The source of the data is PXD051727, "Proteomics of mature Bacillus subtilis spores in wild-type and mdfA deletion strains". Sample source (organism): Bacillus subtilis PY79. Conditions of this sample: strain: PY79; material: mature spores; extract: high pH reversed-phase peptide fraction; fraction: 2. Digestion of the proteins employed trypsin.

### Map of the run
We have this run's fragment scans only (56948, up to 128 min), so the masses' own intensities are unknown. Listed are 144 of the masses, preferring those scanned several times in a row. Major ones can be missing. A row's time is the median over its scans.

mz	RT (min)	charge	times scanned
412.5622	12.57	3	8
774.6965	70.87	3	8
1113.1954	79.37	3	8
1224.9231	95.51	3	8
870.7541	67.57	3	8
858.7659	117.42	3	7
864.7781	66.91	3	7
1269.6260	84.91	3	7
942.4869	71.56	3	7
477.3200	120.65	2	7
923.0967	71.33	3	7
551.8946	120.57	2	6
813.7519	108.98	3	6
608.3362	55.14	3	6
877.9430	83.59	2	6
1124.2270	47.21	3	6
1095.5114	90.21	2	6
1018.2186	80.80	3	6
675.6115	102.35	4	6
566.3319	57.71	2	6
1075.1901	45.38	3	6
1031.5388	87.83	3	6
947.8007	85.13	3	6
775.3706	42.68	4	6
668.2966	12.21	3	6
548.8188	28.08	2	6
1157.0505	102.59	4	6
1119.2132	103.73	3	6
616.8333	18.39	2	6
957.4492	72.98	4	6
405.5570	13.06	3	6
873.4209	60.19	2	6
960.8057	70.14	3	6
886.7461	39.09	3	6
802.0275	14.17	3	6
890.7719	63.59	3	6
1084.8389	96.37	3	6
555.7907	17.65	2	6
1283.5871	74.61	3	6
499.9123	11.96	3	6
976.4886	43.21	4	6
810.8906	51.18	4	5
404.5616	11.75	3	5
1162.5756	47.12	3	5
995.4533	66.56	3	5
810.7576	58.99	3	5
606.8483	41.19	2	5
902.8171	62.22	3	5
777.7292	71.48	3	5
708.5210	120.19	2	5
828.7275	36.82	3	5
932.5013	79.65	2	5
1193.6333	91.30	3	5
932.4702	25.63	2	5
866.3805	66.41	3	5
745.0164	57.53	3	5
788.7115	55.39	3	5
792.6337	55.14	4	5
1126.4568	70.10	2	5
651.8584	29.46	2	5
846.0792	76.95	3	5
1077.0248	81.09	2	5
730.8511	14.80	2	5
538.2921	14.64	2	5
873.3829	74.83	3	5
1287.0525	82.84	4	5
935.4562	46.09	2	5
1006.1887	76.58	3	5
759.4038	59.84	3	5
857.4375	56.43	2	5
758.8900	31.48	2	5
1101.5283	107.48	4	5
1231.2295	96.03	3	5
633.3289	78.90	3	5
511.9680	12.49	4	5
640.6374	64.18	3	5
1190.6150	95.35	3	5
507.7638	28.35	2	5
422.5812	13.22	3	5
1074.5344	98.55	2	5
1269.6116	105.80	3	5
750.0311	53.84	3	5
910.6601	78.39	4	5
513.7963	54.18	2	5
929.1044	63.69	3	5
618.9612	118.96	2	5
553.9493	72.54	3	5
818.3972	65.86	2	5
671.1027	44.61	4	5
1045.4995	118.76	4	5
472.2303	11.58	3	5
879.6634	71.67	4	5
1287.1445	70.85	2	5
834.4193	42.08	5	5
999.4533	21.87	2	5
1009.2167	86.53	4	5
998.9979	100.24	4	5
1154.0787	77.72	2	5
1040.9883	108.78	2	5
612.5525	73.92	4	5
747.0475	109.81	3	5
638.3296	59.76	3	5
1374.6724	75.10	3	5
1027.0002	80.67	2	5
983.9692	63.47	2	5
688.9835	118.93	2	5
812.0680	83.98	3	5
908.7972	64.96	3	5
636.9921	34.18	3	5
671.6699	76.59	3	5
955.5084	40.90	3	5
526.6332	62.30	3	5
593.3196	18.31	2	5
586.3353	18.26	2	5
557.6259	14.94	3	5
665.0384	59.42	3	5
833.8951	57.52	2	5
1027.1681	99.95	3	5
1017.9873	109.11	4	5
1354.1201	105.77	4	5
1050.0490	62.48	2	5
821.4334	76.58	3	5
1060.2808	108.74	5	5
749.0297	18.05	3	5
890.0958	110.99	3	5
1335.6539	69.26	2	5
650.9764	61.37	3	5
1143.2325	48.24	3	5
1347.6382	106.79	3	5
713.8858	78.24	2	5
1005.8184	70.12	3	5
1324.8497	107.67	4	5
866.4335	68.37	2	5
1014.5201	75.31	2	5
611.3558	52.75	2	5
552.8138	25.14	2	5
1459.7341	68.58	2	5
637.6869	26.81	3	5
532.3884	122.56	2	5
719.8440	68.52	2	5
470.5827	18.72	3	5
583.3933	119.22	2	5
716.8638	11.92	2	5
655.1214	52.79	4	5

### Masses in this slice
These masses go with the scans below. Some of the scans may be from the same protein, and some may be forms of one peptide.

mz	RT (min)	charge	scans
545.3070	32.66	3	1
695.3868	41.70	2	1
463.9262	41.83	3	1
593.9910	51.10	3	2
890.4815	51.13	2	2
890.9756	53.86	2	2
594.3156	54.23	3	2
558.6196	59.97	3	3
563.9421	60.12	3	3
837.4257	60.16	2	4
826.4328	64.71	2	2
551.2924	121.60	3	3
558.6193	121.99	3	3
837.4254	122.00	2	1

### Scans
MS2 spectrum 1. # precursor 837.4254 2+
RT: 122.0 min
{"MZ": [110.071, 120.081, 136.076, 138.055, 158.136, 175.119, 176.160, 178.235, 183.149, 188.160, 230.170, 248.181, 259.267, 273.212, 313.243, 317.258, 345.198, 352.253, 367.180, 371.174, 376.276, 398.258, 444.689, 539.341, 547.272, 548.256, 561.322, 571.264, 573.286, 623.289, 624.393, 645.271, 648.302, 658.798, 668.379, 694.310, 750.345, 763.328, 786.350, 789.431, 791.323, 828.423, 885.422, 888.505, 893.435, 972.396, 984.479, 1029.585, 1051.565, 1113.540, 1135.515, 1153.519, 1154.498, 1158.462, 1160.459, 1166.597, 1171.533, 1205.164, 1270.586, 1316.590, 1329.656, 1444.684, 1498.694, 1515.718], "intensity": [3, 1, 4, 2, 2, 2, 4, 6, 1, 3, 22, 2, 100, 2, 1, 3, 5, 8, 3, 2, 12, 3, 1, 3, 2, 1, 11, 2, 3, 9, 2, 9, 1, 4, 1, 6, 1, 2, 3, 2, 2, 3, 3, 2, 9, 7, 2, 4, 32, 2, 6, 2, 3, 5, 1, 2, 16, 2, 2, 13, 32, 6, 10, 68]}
Fragment assignments: imm Y (136.076); tag ion (230.170); b1 (345.198); y1 (376.276); y2 (539.341); b3 (623.289); b4 (786.350); y4 (789.431); precursor-18^2 (828.423); b5 (885.422); y5 (888.505); y6 (1051.565); b7 (1135.515); y7 (1166.597); y8 (1329.656)
Suggested sequence: [+229.1629]-DYDYVVEYK[+229.1629] + a sodium ion in place of a proton (+21.982 Da) (site open) (probable)
From: Spore coat protein C (cotC, P07790)

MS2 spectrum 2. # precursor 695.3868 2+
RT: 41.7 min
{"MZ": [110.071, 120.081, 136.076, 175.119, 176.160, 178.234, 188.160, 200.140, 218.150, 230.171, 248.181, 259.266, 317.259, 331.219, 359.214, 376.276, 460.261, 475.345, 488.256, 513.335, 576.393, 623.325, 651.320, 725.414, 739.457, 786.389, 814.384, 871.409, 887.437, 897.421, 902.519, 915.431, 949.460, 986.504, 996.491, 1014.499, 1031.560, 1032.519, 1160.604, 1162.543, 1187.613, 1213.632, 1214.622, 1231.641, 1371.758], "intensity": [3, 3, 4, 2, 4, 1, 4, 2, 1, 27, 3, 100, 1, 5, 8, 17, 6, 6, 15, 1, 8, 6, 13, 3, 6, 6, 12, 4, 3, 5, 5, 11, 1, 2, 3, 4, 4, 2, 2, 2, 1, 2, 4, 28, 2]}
Fragment assignments: imm Y (136.076); tag ion (230.171); a1 (331.219); b1 (359.214); y1 (376.276); a2 (460.261); y2 (475.345); b2 (488.256); y3 (576.393); a3 (623.325); b3 (651.320); y4 (739.457); a4 (786.389); b4 (814.384); a5 (887.437); b5-18 (897.421); y5 (902.519); b5 (915.431); a6 (986.504); b6-18 (996.491); b6 (1014.499); y6 (1031.560)
Suggested sequence: [+229.1629]-EEYYTVK[+229.1629] (confident)
From: Spore coat protein C (cotC, P07790)

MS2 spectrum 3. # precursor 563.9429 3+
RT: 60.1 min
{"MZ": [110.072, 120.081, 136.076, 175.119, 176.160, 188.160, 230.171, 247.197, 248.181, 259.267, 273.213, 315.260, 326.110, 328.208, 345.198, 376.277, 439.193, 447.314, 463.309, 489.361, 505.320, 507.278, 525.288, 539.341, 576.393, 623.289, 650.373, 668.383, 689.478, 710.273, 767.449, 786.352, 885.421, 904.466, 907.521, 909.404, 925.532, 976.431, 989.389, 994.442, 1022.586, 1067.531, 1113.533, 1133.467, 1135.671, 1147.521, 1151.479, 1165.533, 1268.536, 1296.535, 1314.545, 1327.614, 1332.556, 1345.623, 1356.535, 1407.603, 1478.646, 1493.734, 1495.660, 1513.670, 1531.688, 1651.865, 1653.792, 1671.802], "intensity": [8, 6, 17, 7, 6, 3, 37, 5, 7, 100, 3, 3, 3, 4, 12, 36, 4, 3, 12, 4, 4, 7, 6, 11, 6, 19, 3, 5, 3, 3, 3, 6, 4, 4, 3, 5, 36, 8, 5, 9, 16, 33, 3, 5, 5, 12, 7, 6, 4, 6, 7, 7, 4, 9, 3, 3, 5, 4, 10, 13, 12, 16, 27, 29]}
Against scan 1, the neutral mass is about 15.97 Da heavier. Shared peaks include that scan's b1, b3, b4, b5, y1 and y2. Moved by the same mass: scan 1's b7 to 1151.479, y5 to 904.466, y6 to 1067.531, y8 to 1345.623.
Fragment assignments: imm Y (136.076); tag ion (230.171); b1 (345.198); y1 (376.277); y2 (539.341); b3 (623.289); b4 (786.352); b5 (885.421); y5 (904.466); y6 (1067.531); b7-18 (1133.467); b7 (1151.479); y7-17 (1165.533); b8-18 (1296.535); b8 (1314.545); y8-18 (1327.614); y8 (1345.623)
Suggested sequence: [+229.1629]-DYDYVVEYK[+229.1629] with a calcium ion in place of two protons (+37.947 Da) (unlocalised) (probable)
From: Spore coat protein C (cotC, P07790)

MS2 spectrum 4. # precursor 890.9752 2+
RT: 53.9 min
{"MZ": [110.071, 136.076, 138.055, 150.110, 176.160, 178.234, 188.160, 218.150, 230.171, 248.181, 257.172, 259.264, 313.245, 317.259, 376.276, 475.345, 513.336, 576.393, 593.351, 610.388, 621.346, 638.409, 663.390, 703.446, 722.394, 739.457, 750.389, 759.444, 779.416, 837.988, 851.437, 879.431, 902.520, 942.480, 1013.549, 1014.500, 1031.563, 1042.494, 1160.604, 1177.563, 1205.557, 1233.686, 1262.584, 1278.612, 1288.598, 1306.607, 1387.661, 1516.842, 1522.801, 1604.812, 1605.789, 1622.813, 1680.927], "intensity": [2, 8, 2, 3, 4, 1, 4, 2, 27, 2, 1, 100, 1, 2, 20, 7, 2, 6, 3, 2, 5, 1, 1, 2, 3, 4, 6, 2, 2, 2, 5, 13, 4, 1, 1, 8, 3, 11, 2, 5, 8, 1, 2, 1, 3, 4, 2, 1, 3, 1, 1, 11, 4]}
Relative to scan 2, this peptide measures about 391.18 Da heavier. Recurring here: that scan's y1, y2, y3, y4, y5 and y6. Moved by the same mass: scan 2's b1 to 750.389 (b3 here), b2 to 879.431 (b4 here), b3 to 1042.494 (b5 here), b4 to 1205.557 (b6 here), b5 to 1306.607 (b7 here).
Fragment assignments: imm Y (136.076); tag ion (230.171); y1 (376.276); y2 (475.345); y3 (576.393); a2 (593.351); b2 (621.346); a3 (722.394); y4 (739.457); b3 (750.389); a4 (851.437); b4 (879.431); y5 (902.520); y6-18 (1013.549); a5 (1014.500); y6 (1031.563); b5 (1042.494); y7 (1160.604); a6 (1177.563); b6 (1205.557); a7 (1278.612); b7-18 (1288.598); b7 (1306.607); b8-18 (1387.661)
Suggested sequence: [+229.1629]-YK[+100.0160]EEYYTVK[+229.1629] (probable)
From: Spore coat protein C (cotC, P07790)

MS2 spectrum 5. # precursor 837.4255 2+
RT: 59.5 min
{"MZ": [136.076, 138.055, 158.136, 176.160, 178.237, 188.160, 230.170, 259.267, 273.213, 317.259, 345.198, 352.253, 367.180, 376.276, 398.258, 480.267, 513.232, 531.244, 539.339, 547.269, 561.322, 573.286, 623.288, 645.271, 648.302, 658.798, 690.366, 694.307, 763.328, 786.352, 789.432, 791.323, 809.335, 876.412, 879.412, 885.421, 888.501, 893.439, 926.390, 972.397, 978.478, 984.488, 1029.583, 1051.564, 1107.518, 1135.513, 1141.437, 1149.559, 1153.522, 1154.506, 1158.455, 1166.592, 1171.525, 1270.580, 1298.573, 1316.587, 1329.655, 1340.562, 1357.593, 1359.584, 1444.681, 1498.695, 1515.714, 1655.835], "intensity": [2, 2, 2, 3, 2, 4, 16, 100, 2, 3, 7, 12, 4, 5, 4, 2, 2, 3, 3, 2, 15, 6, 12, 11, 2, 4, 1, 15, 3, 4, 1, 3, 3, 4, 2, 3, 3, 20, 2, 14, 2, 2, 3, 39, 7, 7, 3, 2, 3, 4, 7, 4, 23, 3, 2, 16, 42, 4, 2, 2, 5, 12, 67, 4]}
The same precursor as scan 1, but 62 min earlier. Shared peaks include that scan's b7, y1, y2, y4, y5, y6, y7 and y8.
Fragment assignments: imm Y (136.076); tag ion (230.170); b1 (345.198); y1 (376.276); a2 (480.267); int(YVVE[+21.9819]) (513.232); y2 (539.339); b3 (623.288); y3 (690.366); b4 (786.352); y4 (789.432); b5 (885.421); y5 (888.501); b6 (984.488); y6 (1051.564); a7 (1107.518); b7 (1135.513); y7-17 (1149.559); y7 (1166.592); a8 (1270.580); b8 (1298.573); y8 (1329.655)
Suggested sequence: [+229.1629]-DYDYVVEYK[+229.1629], carrying a sodium ion in place of a proton (+21.982 Da) at an undetermined site (probable)
From: Spore coat protein C (cotC, P07790)

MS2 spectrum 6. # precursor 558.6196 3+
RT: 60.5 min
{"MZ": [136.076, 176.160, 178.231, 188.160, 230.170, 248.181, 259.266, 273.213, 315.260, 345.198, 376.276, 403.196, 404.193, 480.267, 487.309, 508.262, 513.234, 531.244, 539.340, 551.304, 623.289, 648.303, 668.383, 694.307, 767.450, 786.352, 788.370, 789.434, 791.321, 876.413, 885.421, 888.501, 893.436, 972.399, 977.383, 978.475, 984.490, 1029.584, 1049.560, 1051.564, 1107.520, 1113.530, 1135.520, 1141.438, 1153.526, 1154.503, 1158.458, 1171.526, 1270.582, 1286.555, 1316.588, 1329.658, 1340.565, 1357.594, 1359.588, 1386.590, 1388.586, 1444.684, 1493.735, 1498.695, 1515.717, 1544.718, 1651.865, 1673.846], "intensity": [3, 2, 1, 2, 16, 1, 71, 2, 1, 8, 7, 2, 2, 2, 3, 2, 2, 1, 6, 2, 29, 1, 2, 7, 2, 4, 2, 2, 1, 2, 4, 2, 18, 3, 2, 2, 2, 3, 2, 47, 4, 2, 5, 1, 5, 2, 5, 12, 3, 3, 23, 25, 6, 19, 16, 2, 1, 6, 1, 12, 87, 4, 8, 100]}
The same neutral mass as scan 5, in a different charge state. Recurring here: that scan's b6, b7, y1, y2, y4, y5, y6 and y8.
Fragment assignments: imm Y (136.076); tag ion (230.170); b1 (345.198); y1 (376.276); a2 (480.267); b2 (508.262); int(YVVE[+21.9819]) (513.234); y2 (539.340); b3 (623.289); b4 (786.352); y4 (789.434); b5 (885.421); y5 (888.501); b6 (984.490); y6 (1051.564); a7 (1107.520); b7 (1135.520); y8 (1329.658); precursor (1673.846)
Suggested sequence: [+229.1629]-DYDYVVEYK[+229.1629] with a sodium ion in place of a proton (+21.982 Da); the site is not settled (probable)
From: Spore coat protein C (cotC, P07790)

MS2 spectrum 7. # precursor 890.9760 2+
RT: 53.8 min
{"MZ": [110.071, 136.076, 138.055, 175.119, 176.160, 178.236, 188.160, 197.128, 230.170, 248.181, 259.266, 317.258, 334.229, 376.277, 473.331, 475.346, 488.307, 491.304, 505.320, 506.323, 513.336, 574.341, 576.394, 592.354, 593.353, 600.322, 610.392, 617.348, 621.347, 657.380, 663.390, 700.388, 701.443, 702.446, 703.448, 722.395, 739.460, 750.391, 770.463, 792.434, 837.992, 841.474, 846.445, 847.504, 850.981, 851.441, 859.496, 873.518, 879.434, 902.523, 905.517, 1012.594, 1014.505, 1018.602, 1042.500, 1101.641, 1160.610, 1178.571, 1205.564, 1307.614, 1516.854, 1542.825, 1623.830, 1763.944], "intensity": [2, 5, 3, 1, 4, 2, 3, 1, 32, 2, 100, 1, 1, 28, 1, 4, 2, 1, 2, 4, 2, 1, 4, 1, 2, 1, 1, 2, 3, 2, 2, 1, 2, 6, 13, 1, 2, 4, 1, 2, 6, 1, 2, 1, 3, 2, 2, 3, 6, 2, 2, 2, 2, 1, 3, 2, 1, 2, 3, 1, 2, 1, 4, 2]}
Same precursor as scan 4 and at about the same time. Recurring here: that scan's b5, b6, y1, y2, y3, y4, y5 and y7.
Fragment assignments: imm Y (136.076); tag ion (230.170); y1 (376.277); y2 (475.346); y3 (576.394); a2 (593.353); b2 (621.347); a3 (722.395); y4 (739.460); b3 (750.391); a4 (851.441); b4 (879.434); y5 (902.523); a5 (1014.505); b5 (1042.500); y7 (1160.610); b6 (1205.564)
Suggested sequence: [+229.1629]-YK[+100.0160]EEYYTVK[+229.1629] (probable)
From: Spore coat protein C (cotC, P07790)

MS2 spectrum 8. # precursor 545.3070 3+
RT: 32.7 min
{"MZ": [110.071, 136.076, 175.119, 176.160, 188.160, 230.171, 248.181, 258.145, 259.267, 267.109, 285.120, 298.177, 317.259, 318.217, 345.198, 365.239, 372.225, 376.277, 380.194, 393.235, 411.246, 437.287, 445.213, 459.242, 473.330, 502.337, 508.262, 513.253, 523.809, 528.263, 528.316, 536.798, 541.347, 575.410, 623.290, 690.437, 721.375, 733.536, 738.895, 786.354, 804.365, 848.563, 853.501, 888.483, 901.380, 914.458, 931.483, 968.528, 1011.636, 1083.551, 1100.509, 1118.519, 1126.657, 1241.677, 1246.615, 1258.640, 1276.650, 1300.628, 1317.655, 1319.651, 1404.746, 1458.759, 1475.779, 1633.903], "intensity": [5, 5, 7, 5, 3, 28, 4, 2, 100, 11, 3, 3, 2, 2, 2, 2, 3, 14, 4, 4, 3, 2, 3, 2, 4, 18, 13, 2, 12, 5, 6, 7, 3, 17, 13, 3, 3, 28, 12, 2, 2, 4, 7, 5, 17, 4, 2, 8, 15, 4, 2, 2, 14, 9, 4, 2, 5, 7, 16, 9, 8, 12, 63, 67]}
Fragment assignments: imm Y (136.076); tag ion (230.171); a1 (365.239); y1 (376.277); b1 (393.235); b2 (508.262); b3 (623.290); y2 (733.536); b4 (786.354); y3 (848.563); b5 (901.380); y4 (1011.636); y5 (1126.657); y6 (1241.677); b6 (1258.640); precursor (1633.903)
Suggested sequence: [+229.1629]-YDDYDK[+229.1629]K[+229.1629] (confident)
From: Spore coat protein C (cotC, P07790)

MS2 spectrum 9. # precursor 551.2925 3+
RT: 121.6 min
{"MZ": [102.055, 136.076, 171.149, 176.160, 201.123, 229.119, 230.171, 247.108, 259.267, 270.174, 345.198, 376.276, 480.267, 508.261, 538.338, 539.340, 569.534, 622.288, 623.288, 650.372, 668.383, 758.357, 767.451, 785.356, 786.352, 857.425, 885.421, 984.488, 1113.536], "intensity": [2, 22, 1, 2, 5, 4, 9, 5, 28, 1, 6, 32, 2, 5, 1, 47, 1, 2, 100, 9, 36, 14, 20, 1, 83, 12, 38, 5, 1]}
Compared with scan 1, this peptide measures about 21.98 Da lighter. Shared peaks include that scan's b1, b3, b4, b5, y1 and y2. Moved by the same mass: that scan's b7 to 1113.536, y4 to 767.451.
Fragment assignments: imm E (102.055); imm Y (136.076); int(VE-28) (201.123); int(VE) (229.119); tag ion (230.171); y2^2 (270.174); b1 (345.198); y1 (376.276); a2 (480.267); b2 (508.261); y2 (539.340); b3 (623.288); y3-18 (650.372); y3 (668.383); a4 (758.357); y4 (767.451); b4 (786.352); a5 (857.425); b5 (885.421); b6 (984.488); b7 (1113.536)
Suggested sequence: [+229.1629]-DYDYVVEYK[+229.1629] (confident)
From: Spore coat protein C (cotC, P07790)

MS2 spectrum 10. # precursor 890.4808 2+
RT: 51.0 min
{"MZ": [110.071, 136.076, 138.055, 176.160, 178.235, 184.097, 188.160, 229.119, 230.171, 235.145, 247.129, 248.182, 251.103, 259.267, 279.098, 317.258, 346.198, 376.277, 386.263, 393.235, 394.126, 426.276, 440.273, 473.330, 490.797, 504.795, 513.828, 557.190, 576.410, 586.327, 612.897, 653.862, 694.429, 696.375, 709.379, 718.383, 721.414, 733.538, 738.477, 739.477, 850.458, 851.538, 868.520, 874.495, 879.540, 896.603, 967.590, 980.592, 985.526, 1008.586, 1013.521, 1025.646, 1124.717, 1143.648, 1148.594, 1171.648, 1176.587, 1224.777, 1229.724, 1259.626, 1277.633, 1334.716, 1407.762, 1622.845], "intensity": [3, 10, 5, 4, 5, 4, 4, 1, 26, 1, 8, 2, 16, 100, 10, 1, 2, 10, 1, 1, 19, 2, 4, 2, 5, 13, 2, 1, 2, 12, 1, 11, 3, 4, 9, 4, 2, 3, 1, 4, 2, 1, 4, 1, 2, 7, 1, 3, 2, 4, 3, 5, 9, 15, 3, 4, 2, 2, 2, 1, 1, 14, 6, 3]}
Fragment assignments: imm Y (136.076); tag ion (230.171); a2 (251.103); b2 (279.098); y1 (376.277); b3 (394.126); b4 (557.190); y2 (733.538); y3 (896.603); y4 (1025.646); y5 (1124.717)
Suggested sequence: DYDYVVEYK[+229.1629]K[+229.1629] (confident)
From: Spore coat protein C (cotC, P07790)

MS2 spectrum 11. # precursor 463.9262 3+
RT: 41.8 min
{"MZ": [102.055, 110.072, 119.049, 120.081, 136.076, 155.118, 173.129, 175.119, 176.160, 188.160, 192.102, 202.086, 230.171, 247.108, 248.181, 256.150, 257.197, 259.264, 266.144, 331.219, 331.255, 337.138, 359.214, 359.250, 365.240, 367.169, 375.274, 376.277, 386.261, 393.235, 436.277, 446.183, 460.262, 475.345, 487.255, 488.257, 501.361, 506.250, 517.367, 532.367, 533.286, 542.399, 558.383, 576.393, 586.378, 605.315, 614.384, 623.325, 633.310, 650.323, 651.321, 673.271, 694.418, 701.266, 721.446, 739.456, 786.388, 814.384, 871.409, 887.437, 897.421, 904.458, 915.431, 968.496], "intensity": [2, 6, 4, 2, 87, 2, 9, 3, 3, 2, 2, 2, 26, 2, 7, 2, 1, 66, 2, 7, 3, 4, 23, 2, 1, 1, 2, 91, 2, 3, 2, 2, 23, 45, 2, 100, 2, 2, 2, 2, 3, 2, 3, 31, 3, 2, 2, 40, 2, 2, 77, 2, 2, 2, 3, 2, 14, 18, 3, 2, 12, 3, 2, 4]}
Same neutral mass as scan 2, in a different charge state and at about the same time. Shared peaks include scan 2's b2, b3, b4, b5, y1, y2, y3 and y4.
Fragment assignments: imm E (102.055); imm Y (136.076); tag ion (230.171); a1 (331.219); b1 (359.214); y1-17 (359.250); y1 (376.277); a2 (460.262); y2 (475.345); b2 (488.257); y3-18 (558.383); y3 (576.393); a3 (623.325); b3-18 (633.310); b3 (651.321); y4-18 (721.446); y4 (739.456); a4 (786.388); b4 (814.384); a5 (887.437); b5-18 (897.421); b5 (915.431)
Suggested sequence: [+229.1629]-EEYYTVK[+229.1629] (confident)
From: Spore coat protein C (cotC, P07790)

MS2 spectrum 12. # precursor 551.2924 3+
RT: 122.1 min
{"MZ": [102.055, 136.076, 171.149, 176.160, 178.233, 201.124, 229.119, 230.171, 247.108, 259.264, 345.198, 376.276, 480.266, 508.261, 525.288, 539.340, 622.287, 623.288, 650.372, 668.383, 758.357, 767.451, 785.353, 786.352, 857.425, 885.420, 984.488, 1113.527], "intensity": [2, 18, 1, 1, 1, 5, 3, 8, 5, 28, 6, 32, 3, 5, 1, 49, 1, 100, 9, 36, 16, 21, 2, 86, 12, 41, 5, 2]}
The same precursor as scan 9. Shared peaks include that scan's b4, b5, b6, b7, y1, y2, y3 and y4.
Fragment assignments: imm E (102.055); imm Y (136.076); int(VE-28) (201.124); int(VE) (229.119); tag ion (230.171); b1 (345.198); y1 (376.276); a2 (480.266); b2 (508.261); y2 (539.340); b3 (623.288); y3-18 (650.372); y3 (668.383); a4 (758.357); y4 (767.451); b4 (786.352); a5 (857.425); b5 (885.420); b6 (984.488); b7 (1113.527)
Suggested sequence: [+229.1629]-DYDYVVEYK[+229.1629] (confident)
From: Spore coat protein C (cotC, P07790)

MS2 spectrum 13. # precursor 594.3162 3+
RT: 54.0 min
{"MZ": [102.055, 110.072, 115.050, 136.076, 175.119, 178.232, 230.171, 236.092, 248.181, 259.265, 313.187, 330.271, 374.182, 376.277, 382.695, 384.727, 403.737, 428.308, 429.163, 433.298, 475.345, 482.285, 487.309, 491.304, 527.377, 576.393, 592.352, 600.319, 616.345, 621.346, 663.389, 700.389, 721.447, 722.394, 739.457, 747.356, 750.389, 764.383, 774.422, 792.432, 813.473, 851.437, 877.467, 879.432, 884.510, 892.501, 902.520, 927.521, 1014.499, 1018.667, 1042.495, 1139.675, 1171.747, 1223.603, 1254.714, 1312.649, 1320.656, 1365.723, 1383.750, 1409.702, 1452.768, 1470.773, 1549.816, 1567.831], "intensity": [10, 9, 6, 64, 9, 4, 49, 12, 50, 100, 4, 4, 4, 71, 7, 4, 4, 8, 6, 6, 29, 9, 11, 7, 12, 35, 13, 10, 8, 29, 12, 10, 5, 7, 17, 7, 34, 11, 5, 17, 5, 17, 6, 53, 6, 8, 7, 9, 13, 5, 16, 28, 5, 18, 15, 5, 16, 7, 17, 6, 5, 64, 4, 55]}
The same neutral mass as scan 4, at another charge and at about the same time. The peaks in common include that scan's b3, b4, b5, y1, y2, y3, y4 and y5.
Fragment assignments: imm E (102.055); imm Y (136.076); tag ion (230.171); y1 (376.277); y2 (475.345); y3 (576.393); b2 (621.346); y4-18 (721.447); a3 (722.394); y4 (739.457); b3 (750.389); a4 (851.437); b4 (879.432); y5-18 (884.510); y5 (902.520); a5 (1014.499); b5 (1042.495)
Suggested sequence: [+229.1629]-YK[+100.0160]EEYYTVK[+229.1629] (probable)
From: Spore coat protein C (cotC, P07790)

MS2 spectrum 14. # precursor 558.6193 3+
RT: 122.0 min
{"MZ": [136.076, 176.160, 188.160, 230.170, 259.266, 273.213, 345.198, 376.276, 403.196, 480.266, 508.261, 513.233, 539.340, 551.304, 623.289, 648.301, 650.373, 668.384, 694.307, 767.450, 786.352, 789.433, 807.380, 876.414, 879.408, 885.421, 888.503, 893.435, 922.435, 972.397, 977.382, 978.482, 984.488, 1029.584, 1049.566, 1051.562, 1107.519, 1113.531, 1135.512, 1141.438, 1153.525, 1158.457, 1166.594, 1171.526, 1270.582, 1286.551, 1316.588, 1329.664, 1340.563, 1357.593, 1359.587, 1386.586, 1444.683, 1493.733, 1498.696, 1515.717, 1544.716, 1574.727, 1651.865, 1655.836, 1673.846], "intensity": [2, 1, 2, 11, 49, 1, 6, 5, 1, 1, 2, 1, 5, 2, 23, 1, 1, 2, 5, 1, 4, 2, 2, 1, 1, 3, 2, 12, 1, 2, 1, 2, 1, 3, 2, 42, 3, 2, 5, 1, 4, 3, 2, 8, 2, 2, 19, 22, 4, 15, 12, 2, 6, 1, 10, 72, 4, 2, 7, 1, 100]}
The same neutral mass as scan 1, in a different charge state and at about the same time. Recurring here: that scan's b7, y1, y2, y4, y5, y6, y7 and y8.
Fragment assignments: imm Y (136.076); tag ion (230.170); b1 (345.198); y1 (376.276); a2 (480.266); b2 (508.261); int(YVVE[+21.9819]) (513.233); y2 (539.340); b3 (623.289); b4 (786.352); y4 (789.433); b5 (885.421); y5 (888.503); b6 (984.488); y6 (1051.562); a7 (1107.519); b7 (1135.512); y7 (1166.594); y8 (1329.664); precursor (1673.846)
Suggested sequence: [+229.1629]-DYDYVVEYK[+229.1629] with a sodium ion in place of a proton (+21.982 Da); the site is not settled (probable)
From: Spore coat protein C (cotC, P07790)

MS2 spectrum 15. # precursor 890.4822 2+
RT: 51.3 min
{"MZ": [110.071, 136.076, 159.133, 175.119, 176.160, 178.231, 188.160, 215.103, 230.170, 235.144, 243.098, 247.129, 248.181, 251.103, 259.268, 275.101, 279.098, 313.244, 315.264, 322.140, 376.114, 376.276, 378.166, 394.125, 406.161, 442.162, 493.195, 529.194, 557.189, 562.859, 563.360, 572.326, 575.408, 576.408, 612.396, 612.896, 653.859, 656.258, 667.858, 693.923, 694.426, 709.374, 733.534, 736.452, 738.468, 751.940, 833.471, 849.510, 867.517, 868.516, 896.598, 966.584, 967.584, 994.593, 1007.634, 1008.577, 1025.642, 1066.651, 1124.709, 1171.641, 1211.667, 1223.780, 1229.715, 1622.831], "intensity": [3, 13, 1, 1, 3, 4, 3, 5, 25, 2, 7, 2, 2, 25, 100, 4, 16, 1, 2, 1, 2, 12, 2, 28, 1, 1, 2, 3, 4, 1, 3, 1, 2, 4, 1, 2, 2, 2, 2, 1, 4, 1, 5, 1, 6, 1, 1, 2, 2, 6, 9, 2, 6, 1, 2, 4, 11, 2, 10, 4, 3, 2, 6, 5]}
Same precursor as scan 10 and at about the same time. Recurring here: scan 10's b2, b3, b4, y1, y2, y3, y4 and y5.
Fragment assignments: imm Y (136.076); tag ion (230.170); a2 (251.103); b2 (279.098); b3-18 (376.114); y1 (376.276); int(DYV) (378.166); b3 (394.125); int(YDY) (442.162); a4 (529.194); b4 (557.189); y5^2 (562.859); y6^2 (612.396); b5 (656.258); y7^2 (693.923); y2 (733.534); y3 (896.598); y4-18 (1007.634); y4 (1025.642); y5 (1124.709); y6 (1223.780)
Suggested sequence: DYDYVVEYK[+229.1629]K[+229.1629] (confident)
From: Spore coat protein C (cotC, P07790)

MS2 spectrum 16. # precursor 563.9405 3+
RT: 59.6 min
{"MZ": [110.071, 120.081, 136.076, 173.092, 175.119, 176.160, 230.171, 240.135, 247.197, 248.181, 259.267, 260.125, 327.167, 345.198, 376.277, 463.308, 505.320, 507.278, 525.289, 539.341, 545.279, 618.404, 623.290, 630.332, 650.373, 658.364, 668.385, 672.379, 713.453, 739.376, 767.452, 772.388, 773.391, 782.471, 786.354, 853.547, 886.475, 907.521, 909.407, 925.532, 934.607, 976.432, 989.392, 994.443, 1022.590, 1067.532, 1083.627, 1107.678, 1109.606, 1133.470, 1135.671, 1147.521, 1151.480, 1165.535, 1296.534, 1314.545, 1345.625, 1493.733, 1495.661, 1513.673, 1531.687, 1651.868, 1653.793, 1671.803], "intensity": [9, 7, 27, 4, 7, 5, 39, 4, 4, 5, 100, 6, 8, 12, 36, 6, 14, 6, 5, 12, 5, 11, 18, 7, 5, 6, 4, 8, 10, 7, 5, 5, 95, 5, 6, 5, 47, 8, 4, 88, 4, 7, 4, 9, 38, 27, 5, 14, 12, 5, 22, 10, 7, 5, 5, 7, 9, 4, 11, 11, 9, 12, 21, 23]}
The same neutral mass and time as scan 3, whose b3, b4, b7, b8, y2, y6 and y8 are here too. So it is probably the same peptide, although on its own this scan gives no match.
Fragment assignments: -
Suggested sequence: no peptide assigned

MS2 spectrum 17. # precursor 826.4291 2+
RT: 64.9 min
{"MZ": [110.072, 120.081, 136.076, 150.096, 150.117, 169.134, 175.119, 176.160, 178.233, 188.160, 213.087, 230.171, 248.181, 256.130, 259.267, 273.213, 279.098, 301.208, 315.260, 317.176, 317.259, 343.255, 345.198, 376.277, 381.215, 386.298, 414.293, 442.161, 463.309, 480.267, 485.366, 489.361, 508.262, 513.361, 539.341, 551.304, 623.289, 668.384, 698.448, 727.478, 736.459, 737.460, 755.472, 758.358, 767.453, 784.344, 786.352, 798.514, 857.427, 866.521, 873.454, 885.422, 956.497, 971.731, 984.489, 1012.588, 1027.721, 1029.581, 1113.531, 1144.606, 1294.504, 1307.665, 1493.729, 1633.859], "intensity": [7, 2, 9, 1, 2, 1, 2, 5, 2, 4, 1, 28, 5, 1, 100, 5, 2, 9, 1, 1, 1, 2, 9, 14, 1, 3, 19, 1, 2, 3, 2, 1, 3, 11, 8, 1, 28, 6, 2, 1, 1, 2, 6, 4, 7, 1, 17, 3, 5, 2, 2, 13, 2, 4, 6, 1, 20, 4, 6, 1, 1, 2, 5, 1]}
The same neutral mass as scan 12, at another charge, but 57 min earlier. Recurring here: scan 12's b4, b5, b6, b7, y1, y2, y3 and y4.
Fragment assignments: imm Y (136.076); tag ion (230.171); b1 (345.198); y1 (376.277); int(YDY) (442.161); a2 (480.267); b2 (508.262); y2 (539.341); b3 (623.289); y3 (668.384); a4 (758.358); y4 (767.453); b4 (786.352); a5 (857.427); y5 (866.521); b5 (885.422); a6 (956.497); b6 (984.489); y6 (1029.581); b7 (1113.531); y7 (1144.606); y8 (1307.665)
Suggested sequence: [+229.1629]-DYDYVVEYK[+229.1629] (probable)
From: Spore coat protein C (cotC, P07790)

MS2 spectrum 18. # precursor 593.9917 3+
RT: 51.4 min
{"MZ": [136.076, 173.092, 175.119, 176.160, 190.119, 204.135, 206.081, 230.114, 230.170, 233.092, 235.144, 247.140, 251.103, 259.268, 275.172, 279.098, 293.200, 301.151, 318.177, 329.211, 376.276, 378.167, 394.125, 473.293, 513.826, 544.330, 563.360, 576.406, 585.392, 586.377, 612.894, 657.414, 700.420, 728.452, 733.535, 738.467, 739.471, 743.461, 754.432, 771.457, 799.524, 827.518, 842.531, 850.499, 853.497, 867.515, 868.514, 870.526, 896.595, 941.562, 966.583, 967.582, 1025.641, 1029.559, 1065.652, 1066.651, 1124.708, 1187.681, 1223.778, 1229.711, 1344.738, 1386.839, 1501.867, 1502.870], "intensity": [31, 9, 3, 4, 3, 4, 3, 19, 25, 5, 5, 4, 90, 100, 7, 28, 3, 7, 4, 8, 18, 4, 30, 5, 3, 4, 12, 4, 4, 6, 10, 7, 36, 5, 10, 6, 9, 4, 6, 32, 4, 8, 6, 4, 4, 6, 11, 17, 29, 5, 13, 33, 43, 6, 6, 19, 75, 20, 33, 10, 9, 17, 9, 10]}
Same neutral mass as scan 15, in a different charge state and at about the same time. Shared peaks include scan 15's b2, b3, y1, y2, y3, y4, y5 and y6.
Fragment assignments: imm Y (136.076); tag ion (230.170); a2 (251.103); b2 (279.098); y1 (376.276); int(DYV) (378.167); b3 (394.125); y2 (733.535); y3 (896.595); y4 (1025.641); y5 (1124.708); y6 (1223.778); y7 (1386.839); y8 (1501.867); y8 M+1 (1502.870)
Suggested sequence: DYDYVVEYK[+229.1629]K[+229.1629] (confident)
From: Spore coat protein C (cotC, P07790)

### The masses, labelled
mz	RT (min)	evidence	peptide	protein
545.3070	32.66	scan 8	[+229.1629]-YDDYDK[+229.1629]K[+229.1629]	cotC
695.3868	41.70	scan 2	[+229.1629]-EEYYTVK[+229.1629]	cotC
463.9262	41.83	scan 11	[+229.1629]-EEYYTVK[+229.1629]	cotC
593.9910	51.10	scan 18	DYDYVVEYK[+229.1629]K[+229.1629]	cotC
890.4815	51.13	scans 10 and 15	DYDYVVEYK[+229.1629]K[+229.1629]	cotC
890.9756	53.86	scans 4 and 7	[+229.1629]-YK[+100.0160]EEYYTVK[+229.1629]	cotC
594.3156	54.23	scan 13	[+229.1629]-YK[+100.0160]EEYYTVK[+229.1629]	cotC
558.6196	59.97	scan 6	[+229.1629]-DYDYVVEYK[+229.1629] with a sodium ion in place of a proton (+21.982 Da); the site is not settled	cotC
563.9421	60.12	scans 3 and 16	[+229.1629]-DYDYVVEYK[+229.1629] and a calcium ion in place of two protons (+37.947 Da), position not fixed by the fragments	cotC
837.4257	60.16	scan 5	[+229.1629]-DYDYVVEYK[+229.1629], carrying a sodium ion in place of a proton (+21.982 Da) at an undetermined site	cotC
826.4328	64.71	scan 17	[+229.1629]-DYDYVVEYK[+229.1629]	cotC
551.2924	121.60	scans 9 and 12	[+229.1629]-DYDYVVEYK[+229.1629]	cotC
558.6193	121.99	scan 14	[+229.1629]-DYDYVVEYK[+229.1629] with a sodium ion in place of a proton (+21.982 Da); the site is not settled	cotC
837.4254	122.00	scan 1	[+229.1629]-DYDYVVEYK[+229.1629] with a sodium ion in place of a proton (+21.982 Da) (unlocalised)	cotC

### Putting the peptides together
- Scans 1, 2, 3, 4, 5, 6, 7, 8, 9, 10, 11, 12, 13, 14, 15, 17 and 18: 5 peptides of Spore coat protein C (cotC, P07790). These scans cover residues 7-15, 38-44 and 52-61 of its 66 residues.